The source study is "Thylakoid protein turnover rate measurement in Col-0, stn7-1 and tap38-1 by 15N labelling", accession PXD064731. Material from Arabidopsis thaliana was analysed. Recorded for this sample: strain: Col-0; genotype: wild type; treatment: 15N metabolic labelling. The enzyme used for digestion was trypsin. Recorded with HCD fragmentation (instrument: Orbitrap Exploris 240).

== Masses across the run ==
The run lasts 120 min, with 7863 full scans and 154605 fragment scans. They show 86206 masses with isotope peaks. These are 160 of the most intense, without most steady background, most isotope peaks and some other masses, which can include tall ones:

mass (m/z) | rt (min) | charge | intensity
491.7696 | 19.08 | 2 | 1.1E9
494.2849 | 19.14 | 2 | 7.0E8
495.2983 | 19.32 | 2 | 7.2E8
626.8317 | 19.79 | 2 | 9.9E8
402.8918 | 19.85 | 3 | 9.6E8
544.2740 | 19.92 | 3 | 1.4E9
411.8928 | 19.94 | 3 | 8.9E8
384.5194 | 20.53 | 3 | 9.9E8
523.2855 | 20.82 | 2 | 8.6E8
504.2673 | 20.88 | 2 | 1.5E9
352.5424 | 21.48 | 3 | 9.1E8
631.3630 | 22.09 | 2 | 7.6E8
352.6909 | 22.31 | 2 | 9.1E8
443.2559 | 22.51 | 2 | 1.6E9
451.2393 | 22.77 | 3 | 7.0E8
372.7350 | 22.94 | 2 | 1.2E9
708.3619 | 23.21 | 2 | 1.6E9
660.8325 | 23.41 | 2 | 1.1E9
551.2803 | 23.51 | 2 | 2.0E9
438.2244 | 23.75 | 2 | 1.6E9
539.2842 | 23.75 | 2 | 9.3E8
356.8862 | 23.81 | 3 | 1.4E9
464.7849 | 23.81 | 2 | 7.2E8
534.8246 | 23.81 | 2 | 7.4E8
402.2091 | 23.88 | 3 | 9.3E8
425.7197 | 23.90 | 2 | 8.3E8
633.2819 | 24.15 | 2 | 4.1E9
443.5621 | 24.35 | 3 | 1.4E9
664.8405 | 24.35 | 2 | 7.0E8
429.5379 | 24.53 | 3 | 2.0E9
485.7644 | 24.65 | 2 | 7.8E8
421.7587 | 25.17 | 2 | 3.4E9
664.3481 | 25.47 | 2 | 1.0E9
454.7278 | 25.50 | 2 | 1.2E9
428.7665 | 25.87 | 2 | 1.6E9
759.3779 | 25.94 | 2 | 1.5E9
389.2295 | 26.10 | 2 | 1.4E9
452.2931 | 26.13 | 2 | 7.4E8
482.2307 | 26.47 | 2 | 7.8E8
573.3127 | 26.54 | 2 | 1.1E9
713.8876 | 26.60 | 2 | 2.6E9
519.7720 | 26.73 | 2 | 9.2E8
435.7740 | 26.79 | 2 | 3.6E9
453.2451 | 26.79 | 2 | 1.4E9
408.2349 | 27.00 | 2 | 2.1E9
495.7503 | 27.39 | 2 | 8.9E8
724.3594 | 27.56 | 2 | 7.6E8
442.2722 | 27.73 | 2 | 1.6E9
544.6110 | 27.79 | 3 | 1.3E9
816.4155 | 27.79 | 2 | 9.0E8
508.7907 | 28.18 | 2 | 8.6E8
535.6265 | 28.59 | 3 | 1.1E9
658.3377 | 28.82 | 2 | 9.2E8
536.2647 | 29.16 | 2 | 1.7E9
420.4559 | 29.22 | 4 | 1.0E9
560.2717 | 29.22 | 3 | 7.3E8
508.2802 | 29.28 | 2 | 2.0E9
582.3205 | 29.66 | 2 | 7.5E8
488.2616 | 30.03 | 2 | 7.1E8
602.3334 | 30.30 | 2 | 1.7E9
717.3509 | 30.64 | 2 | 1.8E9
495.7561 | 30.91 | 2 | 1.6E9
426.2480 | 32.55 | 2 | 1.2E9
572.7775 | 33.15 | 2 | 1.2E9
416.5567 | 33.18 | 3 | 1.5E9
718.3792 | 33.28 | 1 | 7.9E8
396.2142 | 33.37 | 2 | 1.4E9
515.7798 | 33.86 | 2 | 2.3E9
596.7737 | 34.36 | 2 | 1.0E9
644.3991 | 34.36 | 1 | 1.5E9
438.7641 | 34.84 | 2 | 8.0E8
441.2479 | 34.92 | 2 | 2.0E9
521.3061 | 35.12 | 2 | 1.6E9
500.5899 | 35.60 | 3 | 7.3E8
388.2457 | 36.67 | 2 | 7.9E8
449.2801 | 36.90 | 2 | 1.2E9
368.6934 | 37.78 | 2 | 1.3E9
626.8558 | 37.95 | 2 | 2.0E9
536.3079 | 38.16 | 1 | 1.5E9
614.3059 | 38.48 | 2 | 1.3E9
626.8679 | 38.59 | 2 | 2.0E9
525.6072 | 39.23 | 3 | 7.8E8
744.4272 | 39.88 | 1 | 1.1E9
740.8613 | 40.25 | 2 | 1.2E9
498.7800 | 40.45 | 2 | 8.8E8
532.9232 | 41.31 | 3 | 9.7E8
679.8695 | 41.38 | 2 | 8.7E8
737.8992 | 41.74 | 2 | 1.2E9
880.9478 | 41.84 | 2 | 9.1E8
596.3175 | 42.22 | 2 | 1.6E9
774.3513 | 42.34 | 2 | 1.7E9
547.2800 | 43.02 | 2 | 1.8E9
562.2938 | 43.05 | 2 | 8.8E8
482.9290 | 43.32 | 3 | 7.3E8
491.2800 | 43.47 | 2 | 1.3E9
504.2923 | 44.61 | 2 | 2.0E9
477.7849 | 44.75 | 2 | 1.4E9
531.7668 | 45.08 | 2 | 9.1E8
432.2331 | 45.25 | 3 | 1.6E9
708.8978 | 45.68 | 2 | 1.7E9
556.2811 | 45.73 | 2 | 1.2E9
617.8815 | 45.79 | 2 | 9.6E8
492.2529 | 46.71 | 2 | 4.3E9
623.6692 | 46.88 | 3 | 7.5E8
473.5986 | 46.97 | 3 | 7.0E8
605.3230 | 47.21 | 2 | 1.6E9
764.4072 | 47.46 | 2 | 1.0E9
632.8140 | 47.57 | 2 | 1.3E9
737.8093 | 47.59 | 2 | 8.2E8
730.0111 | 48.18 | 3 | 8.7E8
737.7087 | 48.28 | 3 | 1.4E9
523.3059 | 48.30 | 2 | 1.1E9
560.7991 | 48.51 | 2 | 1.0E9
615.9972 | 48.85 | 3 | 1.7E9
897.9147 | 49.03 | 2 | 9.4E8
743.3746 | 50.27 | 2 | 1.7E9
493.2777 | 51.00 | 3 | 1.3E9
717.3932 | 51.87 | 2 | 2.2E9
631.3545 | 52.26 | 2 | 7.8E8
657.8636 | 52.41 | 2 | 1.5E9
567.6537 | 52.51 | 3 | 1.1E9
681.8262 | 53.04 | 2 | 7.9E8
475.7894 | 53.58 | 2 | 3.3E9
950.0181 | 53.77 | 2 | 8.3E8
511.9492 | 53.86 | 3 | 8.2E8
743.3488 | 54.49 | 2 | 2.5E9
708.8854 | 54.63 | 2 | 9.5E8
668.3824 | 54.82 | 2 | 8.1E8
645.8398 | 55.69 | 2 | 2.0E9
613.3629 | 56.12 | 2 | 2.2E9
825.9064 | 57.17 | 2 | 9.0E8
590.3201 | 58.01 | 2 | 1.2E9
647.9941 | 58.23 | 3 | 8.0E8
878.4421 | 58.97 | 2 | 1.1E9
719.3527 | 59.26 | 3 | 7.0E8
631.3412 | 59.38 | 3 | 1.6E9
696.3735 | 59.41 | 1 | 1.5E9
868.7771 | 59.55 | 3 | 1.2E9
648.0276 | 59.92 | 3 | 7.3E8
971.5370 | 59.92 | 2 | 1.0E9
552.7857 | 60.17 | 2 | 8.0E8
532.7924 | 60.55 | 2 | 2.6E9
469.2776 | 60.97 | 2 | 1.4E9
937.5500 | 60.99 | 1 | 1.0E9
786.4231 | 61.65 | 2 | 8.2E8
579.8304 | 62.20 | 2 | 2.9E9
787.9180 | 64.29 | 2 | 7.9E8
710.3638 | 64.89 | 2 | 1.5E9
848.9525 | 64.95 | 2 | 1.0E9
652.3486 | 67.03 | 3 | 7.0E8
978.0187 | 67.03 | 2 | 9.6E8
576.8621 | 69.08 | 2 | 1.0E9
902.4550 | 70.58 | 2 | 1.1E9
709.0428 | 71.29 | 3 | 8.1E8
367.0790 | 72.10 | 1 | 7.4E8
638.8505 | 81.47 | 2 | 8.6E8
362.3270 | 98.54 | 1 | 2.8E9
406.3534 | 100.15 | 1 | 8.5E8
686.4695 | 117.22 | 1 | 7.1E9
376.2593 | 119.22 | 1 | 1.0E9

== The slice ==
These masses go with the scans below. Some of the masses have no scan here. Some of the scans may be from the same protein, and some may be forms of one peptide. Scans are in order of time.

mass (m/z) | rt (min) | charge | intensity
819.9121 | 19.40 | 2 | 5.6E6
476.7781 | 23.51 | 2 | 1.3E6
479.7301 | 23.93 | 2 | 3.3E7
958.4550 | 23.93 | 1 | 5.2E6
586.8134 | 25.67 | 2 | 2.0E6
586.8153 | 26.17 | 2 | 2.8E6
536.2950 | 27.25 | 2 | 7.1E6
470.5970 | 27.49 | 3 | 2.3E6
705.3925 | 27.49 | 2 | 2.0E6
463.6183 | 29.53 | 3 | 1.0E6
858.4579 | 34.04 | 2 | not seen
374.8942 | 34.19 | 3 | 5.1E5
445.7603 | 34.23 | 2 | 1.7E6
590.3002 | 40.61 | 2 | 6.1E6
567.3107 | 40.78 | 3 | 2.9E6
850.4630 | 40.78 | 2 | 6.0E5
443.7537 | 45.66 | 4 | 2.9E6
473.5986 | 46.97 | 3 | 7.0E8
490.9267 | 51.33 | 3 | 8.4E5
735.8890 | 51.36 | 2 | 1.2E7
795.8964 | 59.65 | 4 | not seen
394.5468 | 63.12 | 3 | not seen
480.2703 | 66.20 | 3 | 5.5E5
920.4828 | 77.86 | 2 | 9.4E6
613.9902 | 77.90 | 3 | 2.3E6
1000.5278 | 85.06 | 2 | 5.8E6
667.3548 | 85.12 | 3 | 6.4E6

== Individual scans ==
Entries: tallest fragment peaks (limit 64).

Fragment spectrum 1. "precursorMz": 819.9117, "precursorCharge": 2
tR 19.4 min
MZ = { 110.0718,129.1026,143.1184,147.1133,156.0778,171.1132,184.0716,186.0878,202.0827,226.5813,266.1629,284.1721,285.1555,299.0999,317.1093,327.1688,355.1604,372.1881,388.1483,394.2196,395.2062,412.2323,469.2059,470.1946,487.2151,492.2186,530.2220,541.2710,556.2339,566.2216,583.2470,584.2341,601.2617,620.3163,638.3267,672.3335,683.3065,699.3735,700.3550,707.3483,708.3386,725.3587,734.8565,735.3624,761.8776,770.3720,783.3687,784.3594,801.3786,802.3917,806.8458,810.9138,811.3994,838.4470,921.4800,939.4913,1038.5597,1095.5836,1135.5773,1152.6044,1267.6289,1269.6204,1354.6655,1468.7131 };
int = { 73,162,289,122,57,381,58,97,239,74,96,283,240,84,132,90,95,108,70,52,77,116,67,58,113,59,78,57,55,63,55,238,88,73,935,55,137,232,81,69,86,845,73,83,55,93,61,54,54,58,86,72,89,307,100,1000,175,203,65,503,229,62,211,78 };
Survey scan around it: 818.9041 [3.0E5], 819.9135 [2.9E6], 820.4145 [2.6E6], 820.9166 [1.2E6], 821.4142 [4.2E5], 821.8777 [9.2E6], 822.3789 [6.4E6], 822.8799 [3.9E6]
Labelled peaks:
Imm-H: 110.0718
y1-H2O: 129.1026
a2: 143.1184
y1: 147.1133
b2: 171.1132
int(NS-H2O): 184.0716
int(AN): 186.0878
int(NS): 202.0827
y2-H2O: 266.1629
y2: 284.1721
b3: 285.1555
int(NSD-H2O): 299.0999
int(NSD): 317.1093
b4-NH3: 355.1604
b4: 372.1881
int(ANSD): 388.1483
y3-H2O: 394.2196
y3-NH3: 395.2062
y3: 412.2323
b5-H2O: 469.2059
b5: 487.2151
int(PEQH): 492.2186
y4: 541.2710
b7-H2O: 583.2470
b7-NH3: 584.2341
b7: 601.2617
y5-H2O: 620.3163
y5: 638.3267
b8-NH3: 683.3065
y6-H2O: 707.3483
y6-NH3: 708.3386
y6: 725.3587
y14(2+): 734.8565
y14(2+)+i: 735.3624
y15(2+): 770.3720
b9-H2O: 783.3687
b9: 801.3786
precursor-NH3(2+): 811.3994
y7: 838.4470
y8-H2O: 921.4800
y8: 939.4913
y9: 1038.5597
y10: 1095.5836
y11-NH3: 1135.5773
y11: 1152.6044
y12: 1267.6289
y13: 1354.6655
y14: 1468.7131
Potential peptides:
#1 VANSDGGVTLSPEQHK, near certain
Source protein: Probable plastid-lipid-associated protein 8, chloroplastic (PAP8, Q941D3)

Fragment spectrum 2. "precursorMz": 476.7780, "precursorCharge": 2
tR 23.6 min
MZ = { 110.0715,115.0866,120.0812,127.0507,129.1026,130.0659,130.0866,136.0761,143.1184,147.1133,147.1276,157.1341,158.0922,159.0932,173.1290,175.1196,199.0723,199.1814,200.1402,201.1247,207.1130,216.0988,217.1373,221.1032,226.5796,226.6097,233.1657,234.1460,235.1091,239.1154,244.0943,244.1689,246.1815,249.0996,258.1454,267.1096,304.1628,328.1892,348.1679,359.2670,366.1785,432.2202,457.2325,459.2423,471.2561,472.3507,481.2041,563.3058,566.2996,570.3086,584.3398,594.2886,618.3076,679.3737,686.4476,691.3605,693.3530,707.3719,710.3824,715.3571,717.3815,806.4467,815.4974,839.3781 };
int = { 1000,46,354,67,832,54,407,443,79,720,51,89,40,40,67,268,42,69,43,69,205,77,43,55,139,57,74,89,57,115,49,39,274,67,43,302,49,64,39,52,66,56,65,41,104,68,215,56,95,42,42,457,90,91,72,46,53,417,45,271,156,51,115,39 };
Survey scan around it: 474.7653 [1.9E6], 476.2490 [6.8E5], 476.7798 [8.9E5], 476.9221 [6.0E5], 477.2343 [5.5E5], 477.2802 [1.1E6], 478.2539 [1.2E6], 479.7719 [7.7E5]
Labelled peaks:
Imm-H: 110.0715
y1-H2O: 129.1026
y1-NH3: 130.0866
y1: 147.1133
a2: 239.1154
y2: 246.1815
b2-H2O: 249.0996
b2: 267.1096
int(VDL): 328.1892
b3-H2O: 348.1679
y3: 359.2670
b3: 366.1785
int(EVDL): 457.2325
y4: 472.3507
b4: 481.2041
b5: 594.2886
y6: 686.4476
b6: 707.3719
b7: 806.4467
y7: 815.4974
Potential peptides:
#1 HEVDLLVK, near certain
Source protein: Serine/threonine-protein kinase VIK (VIK, Q9XI87)

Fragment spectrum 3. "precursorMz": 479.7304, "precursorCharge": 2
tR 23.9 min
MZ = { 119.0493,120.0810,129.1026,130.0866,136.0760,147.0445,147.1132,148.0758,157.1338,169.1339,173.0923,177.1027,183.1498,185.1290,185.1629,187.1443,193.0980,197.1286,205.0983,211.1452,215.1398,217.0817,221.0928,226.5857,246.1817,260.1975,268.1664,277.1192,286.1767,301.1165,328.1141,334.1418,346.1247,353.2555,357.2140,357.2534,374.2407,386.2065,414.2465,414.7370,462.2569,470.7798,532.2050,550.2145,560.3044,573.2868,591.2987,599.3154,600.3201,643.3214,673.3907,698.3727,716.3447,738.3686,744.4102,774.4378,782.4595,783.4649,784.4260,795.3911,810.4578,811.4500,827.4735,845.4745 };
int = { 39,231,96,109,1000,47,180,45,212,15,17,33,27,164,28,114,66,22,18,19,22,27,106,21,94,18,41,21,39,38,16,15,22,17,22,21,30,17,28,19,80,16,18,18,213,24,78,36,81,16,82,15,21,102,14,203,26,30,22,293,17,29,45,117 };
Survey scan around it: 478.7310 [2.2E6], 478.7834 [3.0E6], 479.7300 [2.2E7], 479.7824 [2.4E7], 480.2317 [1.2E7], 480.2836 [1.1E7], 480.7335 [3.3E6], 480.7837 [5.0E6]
Labelled peaks:
Imm-F: 120.0810
y1-H2O: 129.1026
y1-NH3: 130.0866
Imm-Y: 136.0760
y1: 147.1132
int(GF-CO): 177.1027
a2: 193.0980
int(GF): 205.0983
int(ES): 217.0817
b2: 221.0928
y2: 246.1817
int(FE): 277.1192
int(ESE-H2O): 328.1141
int(GFE): 334.1418
int(ESE): 346.1247
y3-H2O: 357.2140
y4: 462.2569
y5-H2O: 573.2868
y5: 591.2987
y6: 738.3686
y7: 795.3911
Potential peptides:
#1 YGFESEVK, near certain
Source protein: Probable plastid-lipid-associated protein 8, chloroplastic (PAP8, Q941D3)
Probably co-isolated: IATIGENIK [z=2] - b2 185.1290, y2 260.1975, b3 286.1767, y3 374.2407, y5 560.3044, y6 673.3907, y7 774.4378, y8 845.4745

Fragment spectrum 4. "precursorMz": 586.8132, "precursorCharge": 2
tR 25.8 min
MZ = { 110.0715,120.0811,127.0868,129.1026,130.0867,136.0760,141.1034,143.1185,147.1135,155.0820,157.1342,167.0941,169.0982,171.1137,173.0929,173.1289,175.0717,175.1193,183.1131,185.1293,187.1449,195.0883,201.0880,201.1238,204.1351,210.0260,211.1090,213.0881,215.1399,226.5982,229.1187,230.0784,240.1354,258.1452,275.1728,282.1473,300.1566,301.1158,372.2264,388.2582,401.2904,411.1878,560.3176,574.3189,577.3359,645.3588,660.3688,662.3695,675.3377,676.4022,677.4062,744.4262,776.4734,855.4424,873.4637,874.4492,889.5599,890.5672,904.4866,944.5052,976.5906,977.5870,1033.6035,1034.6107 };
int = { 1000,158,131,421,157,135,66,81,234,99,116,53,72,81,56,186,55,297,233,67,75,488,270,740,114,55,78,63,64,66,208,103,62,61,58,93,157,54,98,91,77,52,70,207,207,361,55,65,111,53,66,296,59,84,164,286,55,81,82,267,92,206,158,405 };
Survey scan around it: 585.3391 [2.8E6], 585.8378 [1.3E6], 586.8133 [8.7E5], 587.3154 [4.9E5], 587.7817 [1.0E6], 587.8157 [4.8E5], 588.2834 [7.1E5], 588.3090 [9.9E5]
Labelled peaks:
y1-H2O: 129.1026
y1-NH3: 130.0867
y1: 147.1135
a2: 201.1238
b2-H2O: 211.1090
b2: 229.1187
y2-NH3: 258.1452
y2: 275.1728
b3-H2O: 282.1473
b3: 300.1566
y3: 388.2582
b4-H2O: 411.1878
y5: 574.3189
y6: 645.3588
y7: 744.4262
y8: 873.4637
y9: 944.5052
Potential peptides:
#1 EVAQ(deam)VAGELQK, near certain
Source protein: Probable plastid-lipid-associated protein 8, chloroplastic (PAP8, Q941D3)

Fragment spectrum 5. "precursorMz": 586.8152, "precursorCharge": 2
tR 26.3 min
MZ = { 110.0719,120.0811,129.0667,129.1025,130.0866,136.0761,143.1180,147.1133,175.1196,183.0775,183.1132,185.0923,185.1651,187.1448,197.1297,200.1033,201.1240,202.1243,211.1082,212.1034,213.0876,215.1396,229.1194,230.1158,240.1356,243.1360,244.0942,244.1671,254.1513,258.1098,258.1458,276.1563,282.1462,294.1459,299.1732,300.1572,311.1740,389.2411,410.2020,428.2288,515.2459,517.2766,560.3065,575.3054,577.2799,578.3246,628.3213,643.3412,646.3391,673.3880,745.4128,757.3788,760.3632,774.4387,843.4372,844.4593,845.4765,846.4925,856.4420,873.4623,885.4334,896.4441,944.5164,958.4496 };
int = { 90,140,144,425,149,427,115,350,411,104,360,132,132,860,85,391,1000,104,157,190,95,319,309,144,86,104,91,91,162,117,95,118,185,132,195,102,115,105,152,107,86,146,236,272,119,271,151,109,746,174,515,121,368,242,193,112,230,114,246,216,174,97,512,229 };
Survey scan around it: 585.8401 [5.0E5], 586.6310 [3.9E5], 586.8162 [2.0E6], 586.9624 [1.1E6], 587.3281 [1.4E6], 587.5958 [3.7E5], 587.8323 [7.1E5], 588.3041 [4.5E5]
Same precursor as scan 4. A modification may sit on another residue here, which would move the fragments between the two sites. Recurring here: that scan's b2, b3, y1, y8 and y9.
Labelled peaks:
y1-H2O: 129.1025
y1-NH3: 130.0866
y1: 147.1133
a2: 201.1240
b2-H2O: 211.1082
b2: 229.1194
int(AGE): 258.1098
y2-H2O: 258.1458
y2: 276.1563
b3-H2O: 282.1462
int(VAQ): 299.1732
b3: 300.1572
y3: 389.2411
b4-H2O: 410.2020
y8-H2O(2+): 428.2288
y5: 575.3054
y6: 646.3391
y7: 745.4128
y8-NH3: 856.4420
y8: 873.4623
y9: 944.5164
Potential peptides:
#1 EVAQVAGELQ(deam)K, near certain
Source protein: Probable plastid-lipid-associated protein 8, chloroplastic (PAP8, Q941D3)

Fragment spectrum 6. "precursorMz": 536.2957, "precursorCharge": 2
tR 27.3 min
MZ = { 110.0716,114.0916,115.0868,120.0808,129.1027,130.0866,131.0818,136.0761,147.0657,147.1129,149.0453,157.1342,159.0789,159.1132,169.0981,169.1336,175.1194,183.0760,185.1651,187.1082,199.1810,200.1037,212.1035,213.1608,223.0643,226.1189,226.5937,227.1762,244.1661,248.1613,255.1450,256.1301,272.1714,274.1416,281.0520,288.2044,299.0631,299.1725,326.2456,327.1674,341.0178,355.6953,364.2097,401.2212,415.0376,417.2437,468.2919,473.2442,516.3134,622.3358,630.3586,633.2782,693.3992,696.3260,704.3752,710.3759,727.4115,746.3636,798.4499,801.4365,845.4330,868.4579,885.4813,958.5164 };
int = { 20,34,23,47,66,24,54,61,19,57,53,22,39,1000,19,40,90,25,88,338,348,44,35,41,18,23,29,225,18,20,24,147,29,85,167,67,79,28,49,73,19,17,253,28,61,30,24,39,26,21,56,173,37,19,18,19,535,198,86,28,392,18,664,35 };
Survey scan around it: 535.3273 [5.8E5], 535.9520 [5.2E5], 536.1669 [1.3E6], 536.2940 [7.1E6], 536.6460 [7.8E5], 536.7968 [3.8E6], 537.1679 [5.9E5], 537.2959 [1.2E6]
Labelled peaks:
a2: 159.1132
b2-H2O: 169.0981
y1: 175.1194
b2: 187.1082
int(PN): 212.1035
b3-H2O: 256.1301
b3: 274.1416
y2: 288.2044
b4-H2O: 327.1674
y6-NH3(2+): 355.6953
y6(2+): 364.2097
y3: 417.2437
y4: 516.3134
y5: 630.3586
y6: 727.4115
y7: 798.4499
y8-NH3: 868.4579
y8: 885.4813
Potential peptides:
#1 SVSAPNVELR, near certain
Source protein: Probable plastid-lipid-associated protein 8, chloroplastic (PAP8, Q941D3)

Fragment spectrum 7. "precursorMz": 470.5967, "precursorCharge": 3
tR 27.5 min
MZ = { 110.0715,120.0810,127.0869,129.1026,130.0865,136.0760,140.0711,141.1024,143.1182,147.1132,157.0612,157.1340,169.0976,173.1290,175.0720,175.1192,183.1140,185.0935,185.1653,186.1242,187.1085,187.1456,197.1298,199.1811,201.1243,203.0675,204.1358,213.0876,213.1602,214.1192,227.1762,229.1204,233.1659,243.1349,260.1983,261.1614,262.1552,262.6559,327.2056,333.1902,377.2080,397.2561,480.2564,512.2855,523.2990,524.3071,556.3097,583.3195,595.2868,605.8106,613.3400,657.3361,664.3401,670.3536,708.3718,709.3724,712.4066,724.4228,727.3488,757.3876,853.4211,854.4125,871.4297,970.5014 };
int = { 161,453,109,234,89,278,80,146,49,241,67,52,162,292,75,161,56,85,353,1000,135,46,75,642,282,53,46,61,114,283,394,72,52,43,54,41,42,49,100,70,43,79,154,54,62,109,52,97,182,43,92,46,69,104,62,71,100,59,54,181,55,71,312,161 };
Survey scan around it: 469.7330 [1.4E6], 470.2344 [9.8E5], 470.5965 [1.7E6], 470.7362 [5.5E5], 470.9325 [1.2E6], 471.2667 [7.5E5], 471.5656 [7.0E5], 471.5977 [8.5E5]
Labelled peaks:
Imm-H: 110.0715
y1-H2O: 129.1026
y1-NH3: 130.0865
y1: 147.1132
a2: 186.1242
b2: 214.1192
y2: 260.1983
b3: 327.2056
y3: 397.2561
y4: 512.2855
y5: 583.3195
y6: 670.3536
y7: 757.3876
y8-H2O: 853.4211
y8-NH3: 854.4125
y8: 871.4297
y9: 970.5014
Potential peptides:
#1 NVLLVNSSADHLK, near certain
Source protein: Serine/threonine-protein kinase VIK (VIK, Q9XI87)

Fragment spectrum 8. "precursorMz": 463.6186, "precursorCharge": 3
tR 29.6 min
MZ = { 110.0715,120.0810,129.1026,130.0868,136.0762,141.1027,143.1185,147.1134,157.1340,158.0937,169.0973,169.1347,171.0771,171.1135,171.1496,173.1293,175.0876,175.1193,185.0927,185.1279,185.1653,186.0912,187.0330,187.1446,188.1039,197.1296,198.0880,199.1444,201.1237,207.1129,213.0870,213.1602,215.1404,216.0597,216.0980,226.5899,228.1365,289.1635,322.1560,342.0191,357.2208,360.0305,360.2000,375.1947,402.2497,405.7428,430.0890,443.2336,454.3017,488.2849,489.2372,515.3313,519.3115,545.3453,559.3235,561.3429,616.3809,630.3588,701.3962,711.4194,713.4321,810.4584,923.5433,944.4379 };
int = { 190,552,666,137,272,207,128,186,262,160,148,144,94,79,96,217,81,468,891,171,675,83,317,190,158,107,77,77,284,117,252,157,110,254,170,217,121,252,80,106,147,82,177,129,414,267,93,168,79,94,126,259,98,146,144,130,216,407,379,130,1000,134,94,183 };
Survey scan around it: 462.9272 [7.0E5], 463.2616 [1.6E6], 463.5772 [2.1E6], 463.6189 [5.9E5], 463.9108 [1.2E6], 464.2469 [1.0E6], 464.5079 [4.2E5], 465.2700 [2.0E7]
Labelled peaks:
Imm-H: 110.0715
a2: 141.1027
y1-NH3: 158.0937
b2: 169.0973
y1: 175.1193
y10(2+): 561.3429
y7: 810.4584
y8: 923.5433
Potential peptides:
#1 APVVVISHQAVLR, very likely
Source protein: 6-phosphofructo-2-kinase/fructose-2,6-bisphosphatase (FKFBP, Q9MB58)

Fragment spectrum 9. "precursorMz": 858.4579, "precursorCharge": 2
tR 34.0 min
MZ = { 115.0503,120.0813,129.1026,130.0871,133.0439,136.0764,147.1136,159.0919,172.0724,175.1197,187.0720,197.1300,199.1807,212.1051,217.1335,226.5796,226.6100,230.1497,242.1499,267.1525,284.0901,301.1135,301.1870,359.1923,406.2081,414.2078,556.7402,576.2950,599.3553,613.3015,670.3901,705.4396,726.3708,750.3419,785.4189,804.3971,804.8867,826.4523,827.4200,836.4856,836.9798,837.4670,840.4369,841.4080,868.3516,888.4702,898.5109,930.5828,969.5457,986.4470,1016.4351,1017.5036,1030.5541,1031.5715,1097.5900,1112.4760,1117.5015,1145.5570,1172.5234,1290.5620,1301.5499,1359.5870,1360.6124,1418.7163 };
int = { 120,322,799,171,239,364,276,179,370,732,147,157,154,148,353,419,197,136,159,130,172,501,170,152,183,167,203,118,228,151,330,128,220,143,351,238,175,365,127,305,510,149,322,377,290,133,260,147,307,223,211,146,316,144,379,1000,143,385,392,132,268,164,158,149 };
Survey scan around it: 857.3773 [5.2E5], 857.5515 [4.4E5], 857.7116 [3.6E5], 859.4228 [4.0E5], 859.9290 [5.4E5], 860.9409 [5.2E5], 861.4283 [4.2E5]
Labelled peaks:
y1: 175.1197
b2: 230.1497
b3: 359.1923
y5: 599.3553
y6: 670.3901
y7: 785.4189
precursor-CH4SO(2+): 826.4523
y8: 898.5109
y9: 969.5457
y10: 1097.5900
Potential peptides:
#1 TKEM(ox)IQAIDAPDIVR, near certain
Source protein: Probable plastid-lipid-associated protein 8, chloroplastic (PAP8, Q941D3)

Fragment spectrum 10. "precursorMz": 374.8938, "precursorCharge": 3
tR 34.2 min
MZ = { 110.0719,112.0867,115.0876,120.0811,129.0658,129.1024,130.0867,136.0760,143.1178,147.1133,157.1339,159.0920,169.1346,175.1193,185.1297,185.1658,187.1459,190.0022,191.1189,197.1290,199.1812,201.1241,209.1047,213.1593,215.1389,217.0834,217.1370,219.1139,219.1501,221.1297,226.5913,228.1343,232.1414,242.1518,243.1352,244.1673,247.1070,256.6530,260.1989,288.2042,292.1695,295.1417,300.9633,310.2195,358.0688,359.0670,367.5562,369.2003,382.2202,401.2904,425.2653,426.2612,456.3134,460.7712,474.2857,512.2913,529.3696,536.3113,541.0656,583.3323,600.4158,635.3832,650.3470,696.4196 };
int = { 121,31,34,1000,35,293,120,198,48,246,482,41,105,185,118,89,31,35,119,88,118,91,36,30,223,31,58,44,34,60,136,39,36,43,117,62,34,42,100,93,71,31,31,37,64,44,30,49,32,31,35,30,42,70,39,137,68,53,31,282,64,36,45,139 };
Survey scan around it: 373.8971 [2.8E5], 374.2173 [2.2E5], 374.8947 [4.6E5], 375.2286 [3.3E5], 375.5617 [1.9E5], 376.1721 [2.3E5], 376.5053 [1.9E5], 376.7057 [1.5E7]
Labelled peaks:
Imm-H: 110.0719
Imm-R-NH3: 112.0867
a2: 157.1339
y1: 175.1193
b2: 185.1297
y4(2+): 256.6530
y2: 288.2042
y5(2+): 292.1695
y3: 425.2653
y8-H2O(2+): 460.7712
y4: 512.2913
y5: 583.3323
y6: 696.4196
Potential peptides:
#1 ALELIASHLR, near certain
Source protein: Flowering locus K homology domain (FLK, Q9SR13)

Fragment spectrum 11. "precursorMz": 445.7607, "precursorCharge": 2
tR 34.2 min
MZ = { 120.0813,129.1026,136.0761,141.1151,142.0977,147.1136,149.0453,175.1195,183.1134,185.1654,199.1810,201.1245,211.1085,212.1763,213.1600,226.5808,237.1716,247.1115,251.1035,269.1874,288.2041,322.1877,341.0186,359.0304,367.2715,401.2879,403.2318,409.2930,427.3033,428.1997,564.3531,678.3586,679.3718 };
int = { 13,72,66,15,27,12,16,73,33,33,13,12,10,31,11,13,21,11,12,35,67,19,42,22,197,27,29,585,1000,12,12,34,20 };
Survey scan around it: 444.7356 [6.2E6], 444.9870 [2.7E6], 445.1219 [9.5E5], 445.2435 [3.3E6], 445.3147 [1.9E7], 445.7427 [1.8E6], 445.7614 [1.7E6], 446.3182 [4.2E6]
Labelled peaks:
Imm-F: 120.0813
y1: 175.1195
a2: 185.1654
b2: 213.1600
y2: 322.1877
y5: 678.3586
Potential peptides:
#1 LVIQDFR, very likely
Source protein: Serine/threonine-protein kinase VIK (VIK, Q9XI87)

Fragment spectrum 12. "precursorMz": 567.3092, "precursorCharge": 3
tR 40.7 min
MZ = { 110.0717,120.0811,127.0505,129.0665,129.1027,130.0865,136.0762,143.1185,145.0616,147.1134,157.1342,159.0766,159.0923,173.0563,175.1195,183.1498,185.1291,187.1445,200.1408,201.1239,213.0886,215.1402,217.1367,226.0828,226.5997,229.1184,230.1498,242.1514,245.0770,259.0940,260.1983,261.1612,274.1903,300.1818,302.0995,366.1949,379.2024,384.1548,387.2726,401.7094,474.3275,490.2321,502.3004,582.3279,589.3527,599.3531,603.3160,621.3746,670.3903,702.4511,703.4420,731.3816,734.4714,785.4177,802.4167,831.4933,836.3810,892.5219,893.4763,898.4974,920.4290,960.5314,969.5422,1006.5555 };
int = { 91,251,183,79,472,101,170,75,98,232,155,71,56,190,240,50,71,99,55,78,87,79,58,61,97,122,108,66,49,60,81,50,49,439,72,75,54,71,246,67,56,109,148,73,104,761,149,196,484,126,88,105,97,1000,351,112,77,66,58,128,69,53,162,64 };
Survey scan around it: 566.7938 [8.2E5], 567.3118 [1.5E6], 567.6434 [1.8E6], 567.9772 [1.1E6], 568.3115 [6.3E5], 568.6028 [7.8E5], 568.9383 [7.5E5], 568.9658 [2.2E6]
Compared with scan 9, this peptide measures about 16.00 Da lighter. The peaks in common include that scan's b2, y1, y5, y6, y7, y8 and y9.
Labelled peaks:
int(AI-CO): 157.1342
y1: 175.1195
int(AI): 185.1291
int(ID-CO): 201.1239
int(PD): 213.0886
int(ID): 229.1184
b2: 230.1498
int(IQ): 242.1514
y2: 274.1903
y5(2+): 300.1818
b6(2+): 366.1949
y3: 387.2726
b7(2+): 401.7094
b4: 490.2321
y4: 502.3004
y5-NH3: 582.3279
y5: 599.3531
b5: 603.3160
y6: 670.3903
b6: 731.3816
y7: 785.4177
b7: 802.4167
y8: 898.4974
y9: 969.5422
Potential peptides:
#1 TKEMIQAIDAPDIVR, near certain
Source protein: Probable plastid-lipid-associated protein 8, chloroplastic (PAP8, Q941D3)

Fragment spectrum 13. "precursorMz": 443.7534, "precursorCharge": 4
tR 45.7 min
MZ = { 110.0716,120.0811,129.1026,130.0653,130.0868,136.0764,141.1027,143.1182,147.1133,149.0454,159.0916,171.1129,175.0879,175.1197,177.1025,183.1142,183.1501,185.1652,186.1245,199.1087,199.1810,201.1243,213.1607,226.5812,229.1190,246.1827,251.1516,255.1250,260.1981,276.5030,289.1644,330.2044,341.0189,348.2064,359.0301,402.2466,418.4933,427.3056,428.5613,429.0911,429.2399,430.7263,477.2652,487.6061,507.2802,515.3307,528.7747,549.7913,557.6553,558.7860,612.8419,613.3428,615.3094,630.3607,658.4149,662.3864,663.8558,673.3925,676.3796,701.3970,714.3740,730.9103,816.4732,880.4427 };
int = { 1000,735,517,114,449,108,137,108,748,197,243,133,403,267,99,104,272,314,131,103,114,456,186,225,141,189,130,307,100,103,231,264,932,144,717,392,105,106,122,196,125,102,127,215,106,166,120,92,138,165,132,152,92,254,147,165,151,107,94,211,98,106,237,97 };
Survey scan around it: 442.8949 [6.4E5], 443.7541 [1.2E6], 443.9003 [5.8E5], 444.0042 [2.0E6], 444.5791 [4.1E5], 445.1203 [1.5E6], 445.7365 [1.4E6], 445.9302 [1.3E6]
Labelled peaks:
Imm-H: 110.0716
y1-H2O: 129.1026
y1-NH3: 130.0868
y1: 147.1133
Imm-W: 159.0916
a2: 171.1129
b2: 199.1087
y2: 246.1827
int(PLH): 348.2064
y15(4+): 418.4933
y8(2+): 477.2652
y13(3+): 487.6061
b10(2+): 507.2802
y15(3+): 557.6553
y11(2+): 612.8419
y11(2+)+i: 613.3428
y12(2+): 662.3864
b13(2+): 714.3740
y13(2+): 730.9103
y7: 816.4732
Potential peptides:
#1 TPLHVASLHGWIDVVK, near certain
Source protein: Serine/threonine-protein kinase VIK (VIK, Q9XI87)

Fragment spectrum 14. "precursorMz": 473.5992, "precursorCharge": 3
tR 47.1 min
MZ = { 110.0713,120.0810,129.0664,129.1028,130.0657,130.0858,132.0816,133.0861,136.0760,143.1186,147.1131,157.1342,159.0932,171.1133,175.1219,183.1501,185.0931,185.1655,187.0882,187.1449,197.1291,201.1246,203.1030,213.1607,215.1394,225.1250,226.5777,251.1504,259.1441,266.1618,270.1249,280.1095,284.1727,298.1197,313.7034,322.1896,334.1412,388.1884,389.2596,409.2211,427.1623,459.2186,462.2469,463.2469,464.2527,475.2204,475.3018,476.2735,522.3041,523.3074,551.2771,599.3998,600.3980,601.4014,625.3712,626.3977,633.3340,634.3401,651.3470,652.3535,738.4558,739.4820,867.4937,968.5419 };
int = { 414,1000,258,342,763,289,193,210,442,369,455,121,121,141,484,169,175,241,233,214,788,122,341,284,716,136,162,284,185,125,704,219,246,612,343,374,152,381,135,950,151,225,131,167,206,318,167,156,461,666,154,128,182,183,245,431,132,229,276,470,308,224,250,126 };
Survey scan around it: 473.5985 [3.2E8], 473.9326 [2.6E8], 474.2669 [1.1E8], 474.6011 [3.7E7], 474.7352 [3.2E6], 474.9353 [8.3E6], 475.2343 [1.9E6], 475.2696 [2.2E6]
Labelled peaks: no ion series assigned
Potential peptides: unassigned

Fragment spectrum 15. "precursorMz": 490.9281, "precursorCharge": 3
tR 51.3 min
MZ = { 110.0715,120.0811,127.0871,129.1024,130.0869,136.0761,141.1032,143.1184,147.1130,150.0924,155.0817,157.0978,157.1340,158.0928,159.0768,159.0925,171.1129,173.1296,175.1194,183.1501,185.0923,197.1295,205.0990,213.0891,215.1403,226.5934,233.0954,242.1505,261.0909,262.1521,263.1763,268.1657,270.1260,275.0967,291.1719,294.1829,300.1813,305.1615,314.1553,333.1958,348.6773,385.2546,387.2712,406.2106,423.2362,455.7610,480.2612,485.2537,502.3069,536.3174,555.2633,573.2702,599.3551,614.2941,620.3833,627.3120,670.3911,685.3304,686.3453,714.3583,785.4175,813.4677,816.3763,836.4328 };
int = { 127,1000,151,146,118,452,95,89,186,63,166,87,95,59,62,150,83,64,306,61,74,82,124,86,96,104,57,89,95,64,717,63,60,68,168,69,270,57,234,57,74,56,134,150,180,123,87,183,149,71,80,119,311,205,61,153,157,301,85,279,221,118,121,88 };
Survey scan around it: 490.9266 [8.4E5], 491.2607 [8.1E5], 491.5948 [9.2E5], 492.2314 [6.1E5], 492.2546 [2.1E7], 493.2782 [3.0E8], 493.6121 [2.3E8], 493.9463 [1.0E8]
Relative to scan 12, this peptide measures about 229.14 Da lighter. Shared peaks include scan 12's y1, y3, y4, y5, y5(2+), y6 and y7. Shifted by that mass: that scan's b4 to 261.0909 (b2 here), b7 to 573.2702 (b5 here).
Labelled peaks:
y1-NH3: 158.0928
y1: 175.1194
a2: 233.0954
b2: 261.0909
y5-H2O(2+): 291.1719
y5(2+): 300.1813
y3: 387.2712
precursor-NH3(3+): 485.2537
y4: 502.3069
b5-H2O: 555.2633
b5: 573.2702
y5: 599.3551
y6: 670.3911
b6: 686.3453
y7: 785.4175
Potential peptides:
#1 EMIQAIDAPDIVR, near certain
Source protein: Probable plastid-lipid-associated protein 8, chloroplastic (PAP8, Q941D3)

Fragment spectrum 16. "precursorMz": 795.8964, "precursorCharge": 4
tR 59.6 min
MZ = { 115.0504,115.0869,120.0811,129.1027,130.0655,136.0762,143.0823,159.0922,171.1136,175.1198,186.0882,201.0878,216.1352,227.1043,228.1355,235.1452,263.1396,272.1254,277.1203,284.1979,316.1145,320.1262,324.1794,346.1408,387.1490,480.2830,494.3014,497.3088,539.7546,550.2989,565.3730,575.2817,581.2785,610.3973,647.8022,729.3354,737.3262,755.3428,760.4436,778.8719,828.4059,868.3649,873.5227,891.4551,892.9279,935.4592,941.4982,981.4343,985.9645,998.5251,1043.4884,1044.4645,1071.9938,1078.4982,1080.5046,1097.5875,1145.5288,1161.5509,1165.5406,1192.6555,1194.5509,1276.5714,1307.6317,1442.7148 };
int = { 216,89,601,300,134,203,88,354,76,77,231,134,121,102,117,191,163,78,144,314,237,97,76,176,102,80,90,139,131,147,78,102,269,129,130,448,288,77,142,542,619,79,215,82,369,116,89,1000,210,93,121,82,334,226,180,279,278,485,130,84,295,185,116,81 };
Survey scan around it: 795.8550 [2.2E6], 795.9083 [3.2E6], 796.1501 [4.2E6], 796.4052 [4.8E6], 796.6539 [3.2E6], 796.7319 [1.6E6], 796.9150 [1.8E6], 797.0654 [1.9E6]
Labelled peaks:
int(GG): 115.0504
Imm-F: 120.0811
Imm-Y: 136.0762
Imm-W: 159.0922
y1: 175.1198
b2: 227.1043
int(VY-CO): 235.1452
int(VY): 263.1396
int(FGD): 320.1262
b6-H2O(2+): 324.1794
b5-H2O: 550.2989
y12(2+): 647.8022
y13(2+): 729.3354
b7-H2O: 760.4436
y14(2+): 778.8719
y15(2+): 828.4059
b8-H2O: 873.5227
b23(3+): 891.4551
y16(2+): 892.9279
y17(2+): 985.9645
y18(2+): 1043.4884
y19(2+): 1071.9938
y20(2+): 1145.5288
Potential peptides:
#1 EPVKNPLIFGDWEVVYC(cam)SRPTSPGGGYR, very likely
Source protein: Probable plastid-lipid-associated protein 8, chloroplastic (PAP8, Q941D3)

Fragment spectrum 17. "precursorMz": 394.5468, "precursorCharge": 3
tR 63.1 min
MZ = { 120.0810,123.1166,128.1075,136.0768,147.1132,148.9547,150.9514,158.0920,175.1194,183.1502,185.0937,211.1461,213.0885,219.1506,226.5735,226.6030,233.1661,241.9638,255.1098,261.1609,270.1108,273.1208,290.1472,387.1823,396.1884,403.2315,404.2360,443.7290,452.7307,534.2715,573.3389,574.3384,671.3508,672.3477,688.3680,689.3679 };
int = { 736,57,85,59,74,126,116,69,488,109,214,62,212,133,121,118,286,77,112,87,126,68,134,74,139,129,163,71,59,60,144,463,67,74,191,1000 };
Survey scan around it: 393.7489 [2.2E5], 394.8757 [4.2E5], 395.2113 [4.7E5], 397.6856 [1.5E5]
Labelled peaks: no ion series assigned
Potential peptides: not identified

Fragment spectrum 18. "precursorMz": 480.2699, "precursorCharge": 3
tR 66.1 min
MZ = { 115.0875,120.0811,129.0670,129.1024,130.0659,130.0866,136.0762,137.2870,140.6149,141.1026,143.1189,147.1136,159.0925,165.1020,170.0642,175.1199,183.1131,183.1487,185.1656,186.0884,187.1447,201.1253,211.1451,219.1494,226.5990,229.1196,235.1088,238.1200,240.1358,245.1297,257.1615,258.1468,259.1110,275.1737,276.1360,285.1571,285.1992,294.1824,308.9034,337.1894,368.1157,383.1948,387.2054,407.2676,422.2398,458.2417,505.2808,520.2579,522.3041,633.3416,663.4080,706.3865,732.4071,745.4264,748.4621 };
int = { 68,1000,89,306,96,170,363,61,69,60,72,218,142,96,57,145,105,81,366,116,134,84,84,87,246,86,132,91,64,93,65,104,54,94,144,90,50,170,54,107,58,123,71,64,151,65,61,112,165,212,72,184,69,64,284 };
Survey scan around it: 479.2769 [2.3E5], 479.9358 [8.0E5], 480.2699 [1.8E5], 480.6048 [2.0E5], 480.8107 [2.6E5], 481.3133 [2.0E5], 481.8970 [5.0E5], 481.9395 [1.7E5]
Labelled peaks:
Imm-F: 120.0811
y1-H2O: 129.1024
y1-NH3: 130.0866
y1: 147.1136
a2: 183.1487
b2: 211.1451
y2-H2O: 257.1615
y2-NH3: 258.1468
y2: 275.1737
int(QVG): 285.1571
y3: 422.2398
b4: 505.2808
int(PFFQ): 520.2579
b5: 633.3416
y6: 706.3865
b6: 732.4071
Potential peptides:
#1 LPFFQVGQVFQK selected as M+1, near certain
Source protein: Probable plastid-lipid-associated protein 10, chloroplastic (PAP10, Q8W4F1)

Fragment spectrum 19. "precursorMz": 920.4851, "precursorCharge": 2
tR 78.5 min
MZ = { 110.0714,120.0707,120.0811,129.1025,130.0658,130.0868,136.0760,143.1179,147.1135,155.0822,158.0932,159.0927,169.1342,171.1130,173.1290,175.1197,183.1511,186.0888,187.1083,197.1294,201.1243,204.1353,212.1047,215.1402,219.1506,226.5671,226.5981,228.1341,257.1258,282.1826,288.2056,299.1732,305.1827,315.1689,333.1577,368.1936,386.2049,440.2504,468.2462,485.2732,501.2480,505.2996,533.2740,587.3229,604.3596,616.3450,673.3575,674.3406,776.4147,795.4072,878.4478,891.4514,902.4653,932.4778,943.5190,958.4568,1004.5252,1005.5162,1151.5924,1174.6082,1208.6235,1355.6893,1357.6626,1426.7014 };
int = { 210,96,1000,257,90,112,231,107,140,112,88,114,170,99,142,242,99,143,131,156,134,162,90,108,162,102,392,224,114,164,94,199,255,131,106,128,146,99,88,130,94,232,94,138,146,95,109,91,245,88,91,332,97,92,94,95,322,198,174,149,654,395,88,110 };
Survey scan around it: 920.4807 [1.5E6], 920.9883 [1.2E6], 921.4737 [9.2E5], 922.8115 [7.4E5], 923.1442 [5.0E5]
Labelled peaks:
Imm-F: 120.0811
y1-H2O: 129.1025
y1-NH3: 130.0868
y1: 147.1135
int(NA-CO): 158.0932
int(SI-CO): 173.1290
int(NA): 186.0888
b2: 187.1083
int(LT-H2O): 197.1294
int(SI): 201.1243
y2: 204.1353
int(LT): 215.1402
int(IN): 228.1341
b3-H2O: 282.1826
int(INA): 299.1732
y3: 305.1827
int(SIN): 315.1689
int(NAF): 333.1577
int(SINA): 386.2049
b5-NH3: 468.2462
b5: 485.2732
y5: 505.2996
y6: 604.3596
y8: 776.4147
y9: 891.4514
b9-NH3: 932.4778
y10: 1004.5252
y11: 1151.5924
y12: 1208.6235
y13: 1355.6893
Potential peptides:
#1 VSINAFGFLDGDVSLTGK, near certain
Source protein: Probable plastid-lipid-associated protein 8, chloroplastic (PAP8, Q941D3)

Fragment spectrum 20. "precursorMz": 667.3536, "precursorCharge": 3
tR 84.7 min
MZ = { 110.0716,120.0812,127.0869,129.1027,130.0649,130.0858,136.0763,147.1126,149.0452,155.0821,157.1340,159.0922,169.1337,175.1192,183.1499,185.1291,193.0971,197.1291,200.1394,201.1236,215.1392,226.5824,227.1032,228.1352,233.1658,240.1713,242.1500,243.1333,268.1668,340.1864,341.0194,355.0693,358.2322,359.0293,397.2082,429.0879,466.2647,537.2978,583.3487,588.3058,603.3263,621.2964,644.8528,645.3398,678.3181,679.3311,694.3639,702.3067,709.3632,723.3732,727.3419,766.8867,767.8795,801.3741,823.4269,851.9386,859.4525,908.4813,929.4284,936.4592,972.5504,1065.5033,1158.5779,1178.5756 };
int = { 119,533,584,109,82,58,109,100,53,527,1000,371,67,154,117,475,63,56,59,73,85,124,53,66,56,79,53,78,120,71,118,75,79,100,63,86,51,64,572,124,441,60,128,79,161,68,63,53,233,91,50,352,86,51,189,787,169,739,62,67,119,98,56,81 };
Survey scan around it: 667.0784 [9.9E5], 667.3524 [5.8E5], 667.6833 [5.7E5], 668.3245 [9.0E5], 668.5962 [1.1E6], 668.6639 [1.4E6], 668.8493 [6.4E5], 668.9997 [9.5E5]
Labelled peaks:
Imm-F: 120.0812
y1-H2O: 129.1027
y1-NH3: 130.0858
y1: 147.1126
a2: 157.1340
Imm-W: 159.0922
b2: 185.1291
int(PEI): 340.1864
y5: 583.3487
y6-H2O: 694.3639
b6: 702.3067
b7: 801.3741
y7: 859.4525
b8: 929.4284
y8: 972.5504
Potential peptides:
#1 ALDSEWVQVIFEPPEIK, near certain
Source protein: Probable plastid-lipid-associated protein 8, chloroplastic (PAP8, Q941D3)

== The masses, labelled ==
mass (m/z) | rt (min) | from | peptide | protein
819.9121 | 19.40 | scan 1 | VANSDGGVTLSPEQHK | PAP8
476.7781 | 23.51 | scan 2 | HEVDLLVK | VIK
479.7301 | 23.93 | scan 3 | YGFESEVK | PAP8
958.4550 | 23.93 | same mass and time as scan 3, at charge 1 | YGFESEVK | PAP8
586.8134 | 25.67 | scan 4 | EVAQ(deam)VAGELQK | PAP8
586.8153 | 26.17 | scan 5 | EVAQVAGELQ(deam)K | PAP8
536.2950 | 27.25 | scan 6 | SVSAPNVELR | PAP8
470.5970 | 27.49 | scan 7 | NVLLVNSSADHLK | VIK
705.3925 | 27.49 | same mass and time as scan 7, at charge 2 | NVLLVNSSADHLK | VIK
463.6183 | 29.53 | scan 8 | APVVVISHQAVLR | FKFBP
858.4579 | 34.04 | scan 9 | TKEM(ox)IQAIDAPDIVR | PAP8
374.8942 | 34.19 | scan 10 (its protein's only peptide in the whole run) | ALELIASHLR | FLK (rests on one peptide)
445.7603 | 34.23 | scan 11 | LVIQDFR | VIK
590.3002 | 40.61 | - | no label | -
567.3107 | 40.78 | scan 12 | TKEMIQAIDAPDIVR | PAP8
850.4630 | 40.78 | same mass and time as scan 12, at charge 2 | TKEMIQAIDAPDIVR | PAP8
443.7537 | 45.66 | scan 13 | TPLHVASLHGWIDVVK | VIK
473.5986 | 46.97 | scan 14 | no label | -
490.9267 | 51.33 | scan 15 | EMIQAIDAPDIVR | PAP8
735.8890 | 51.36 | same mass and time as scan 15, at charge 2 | EMIQAIDAPDIVR | PAP8
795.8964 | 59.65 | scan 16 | EPVKNPLIFGDWEVVYC(cam)SRPTSPGGGYR | PAP8
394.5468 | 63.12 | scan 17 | no label | -
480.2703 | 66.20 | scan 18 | LPFFQVGQVFQK selected as M+1 | PAP10
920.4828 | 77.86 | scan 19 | VSINAFGFLDGDVSLTGK | PAP8
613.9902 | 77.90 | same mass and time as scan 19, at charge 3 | VSINAFGFLDGDVSLTGK | PAP8
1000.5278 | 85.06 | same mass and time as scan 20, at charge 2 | ALDSEWVQVIFEPPEIK | PAP8
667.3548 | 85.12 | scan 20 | ALDSEWVQVIFEPPEIK | PAP8

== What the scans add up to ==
- Scans 1, 3, 4, 5, 6, 9, 12, 15, 16, 19 and 20: 9 peptides of Probable plastid-lipid-associated protein 8, chloroplastic (PAP8, Q941D3). These scans cover residues 53-62, 76-102, 107-134, 144-158, 161-178, 181-197 and 205-212 of its 239 residues.
- Scans 2, 7, 11 and 13: 4 peptides of Serine/threonine-protein kinase VIK (VIK, Q9XI87). These scans cover residues 73-88, 200-214 and 290-302 of its 438 residues.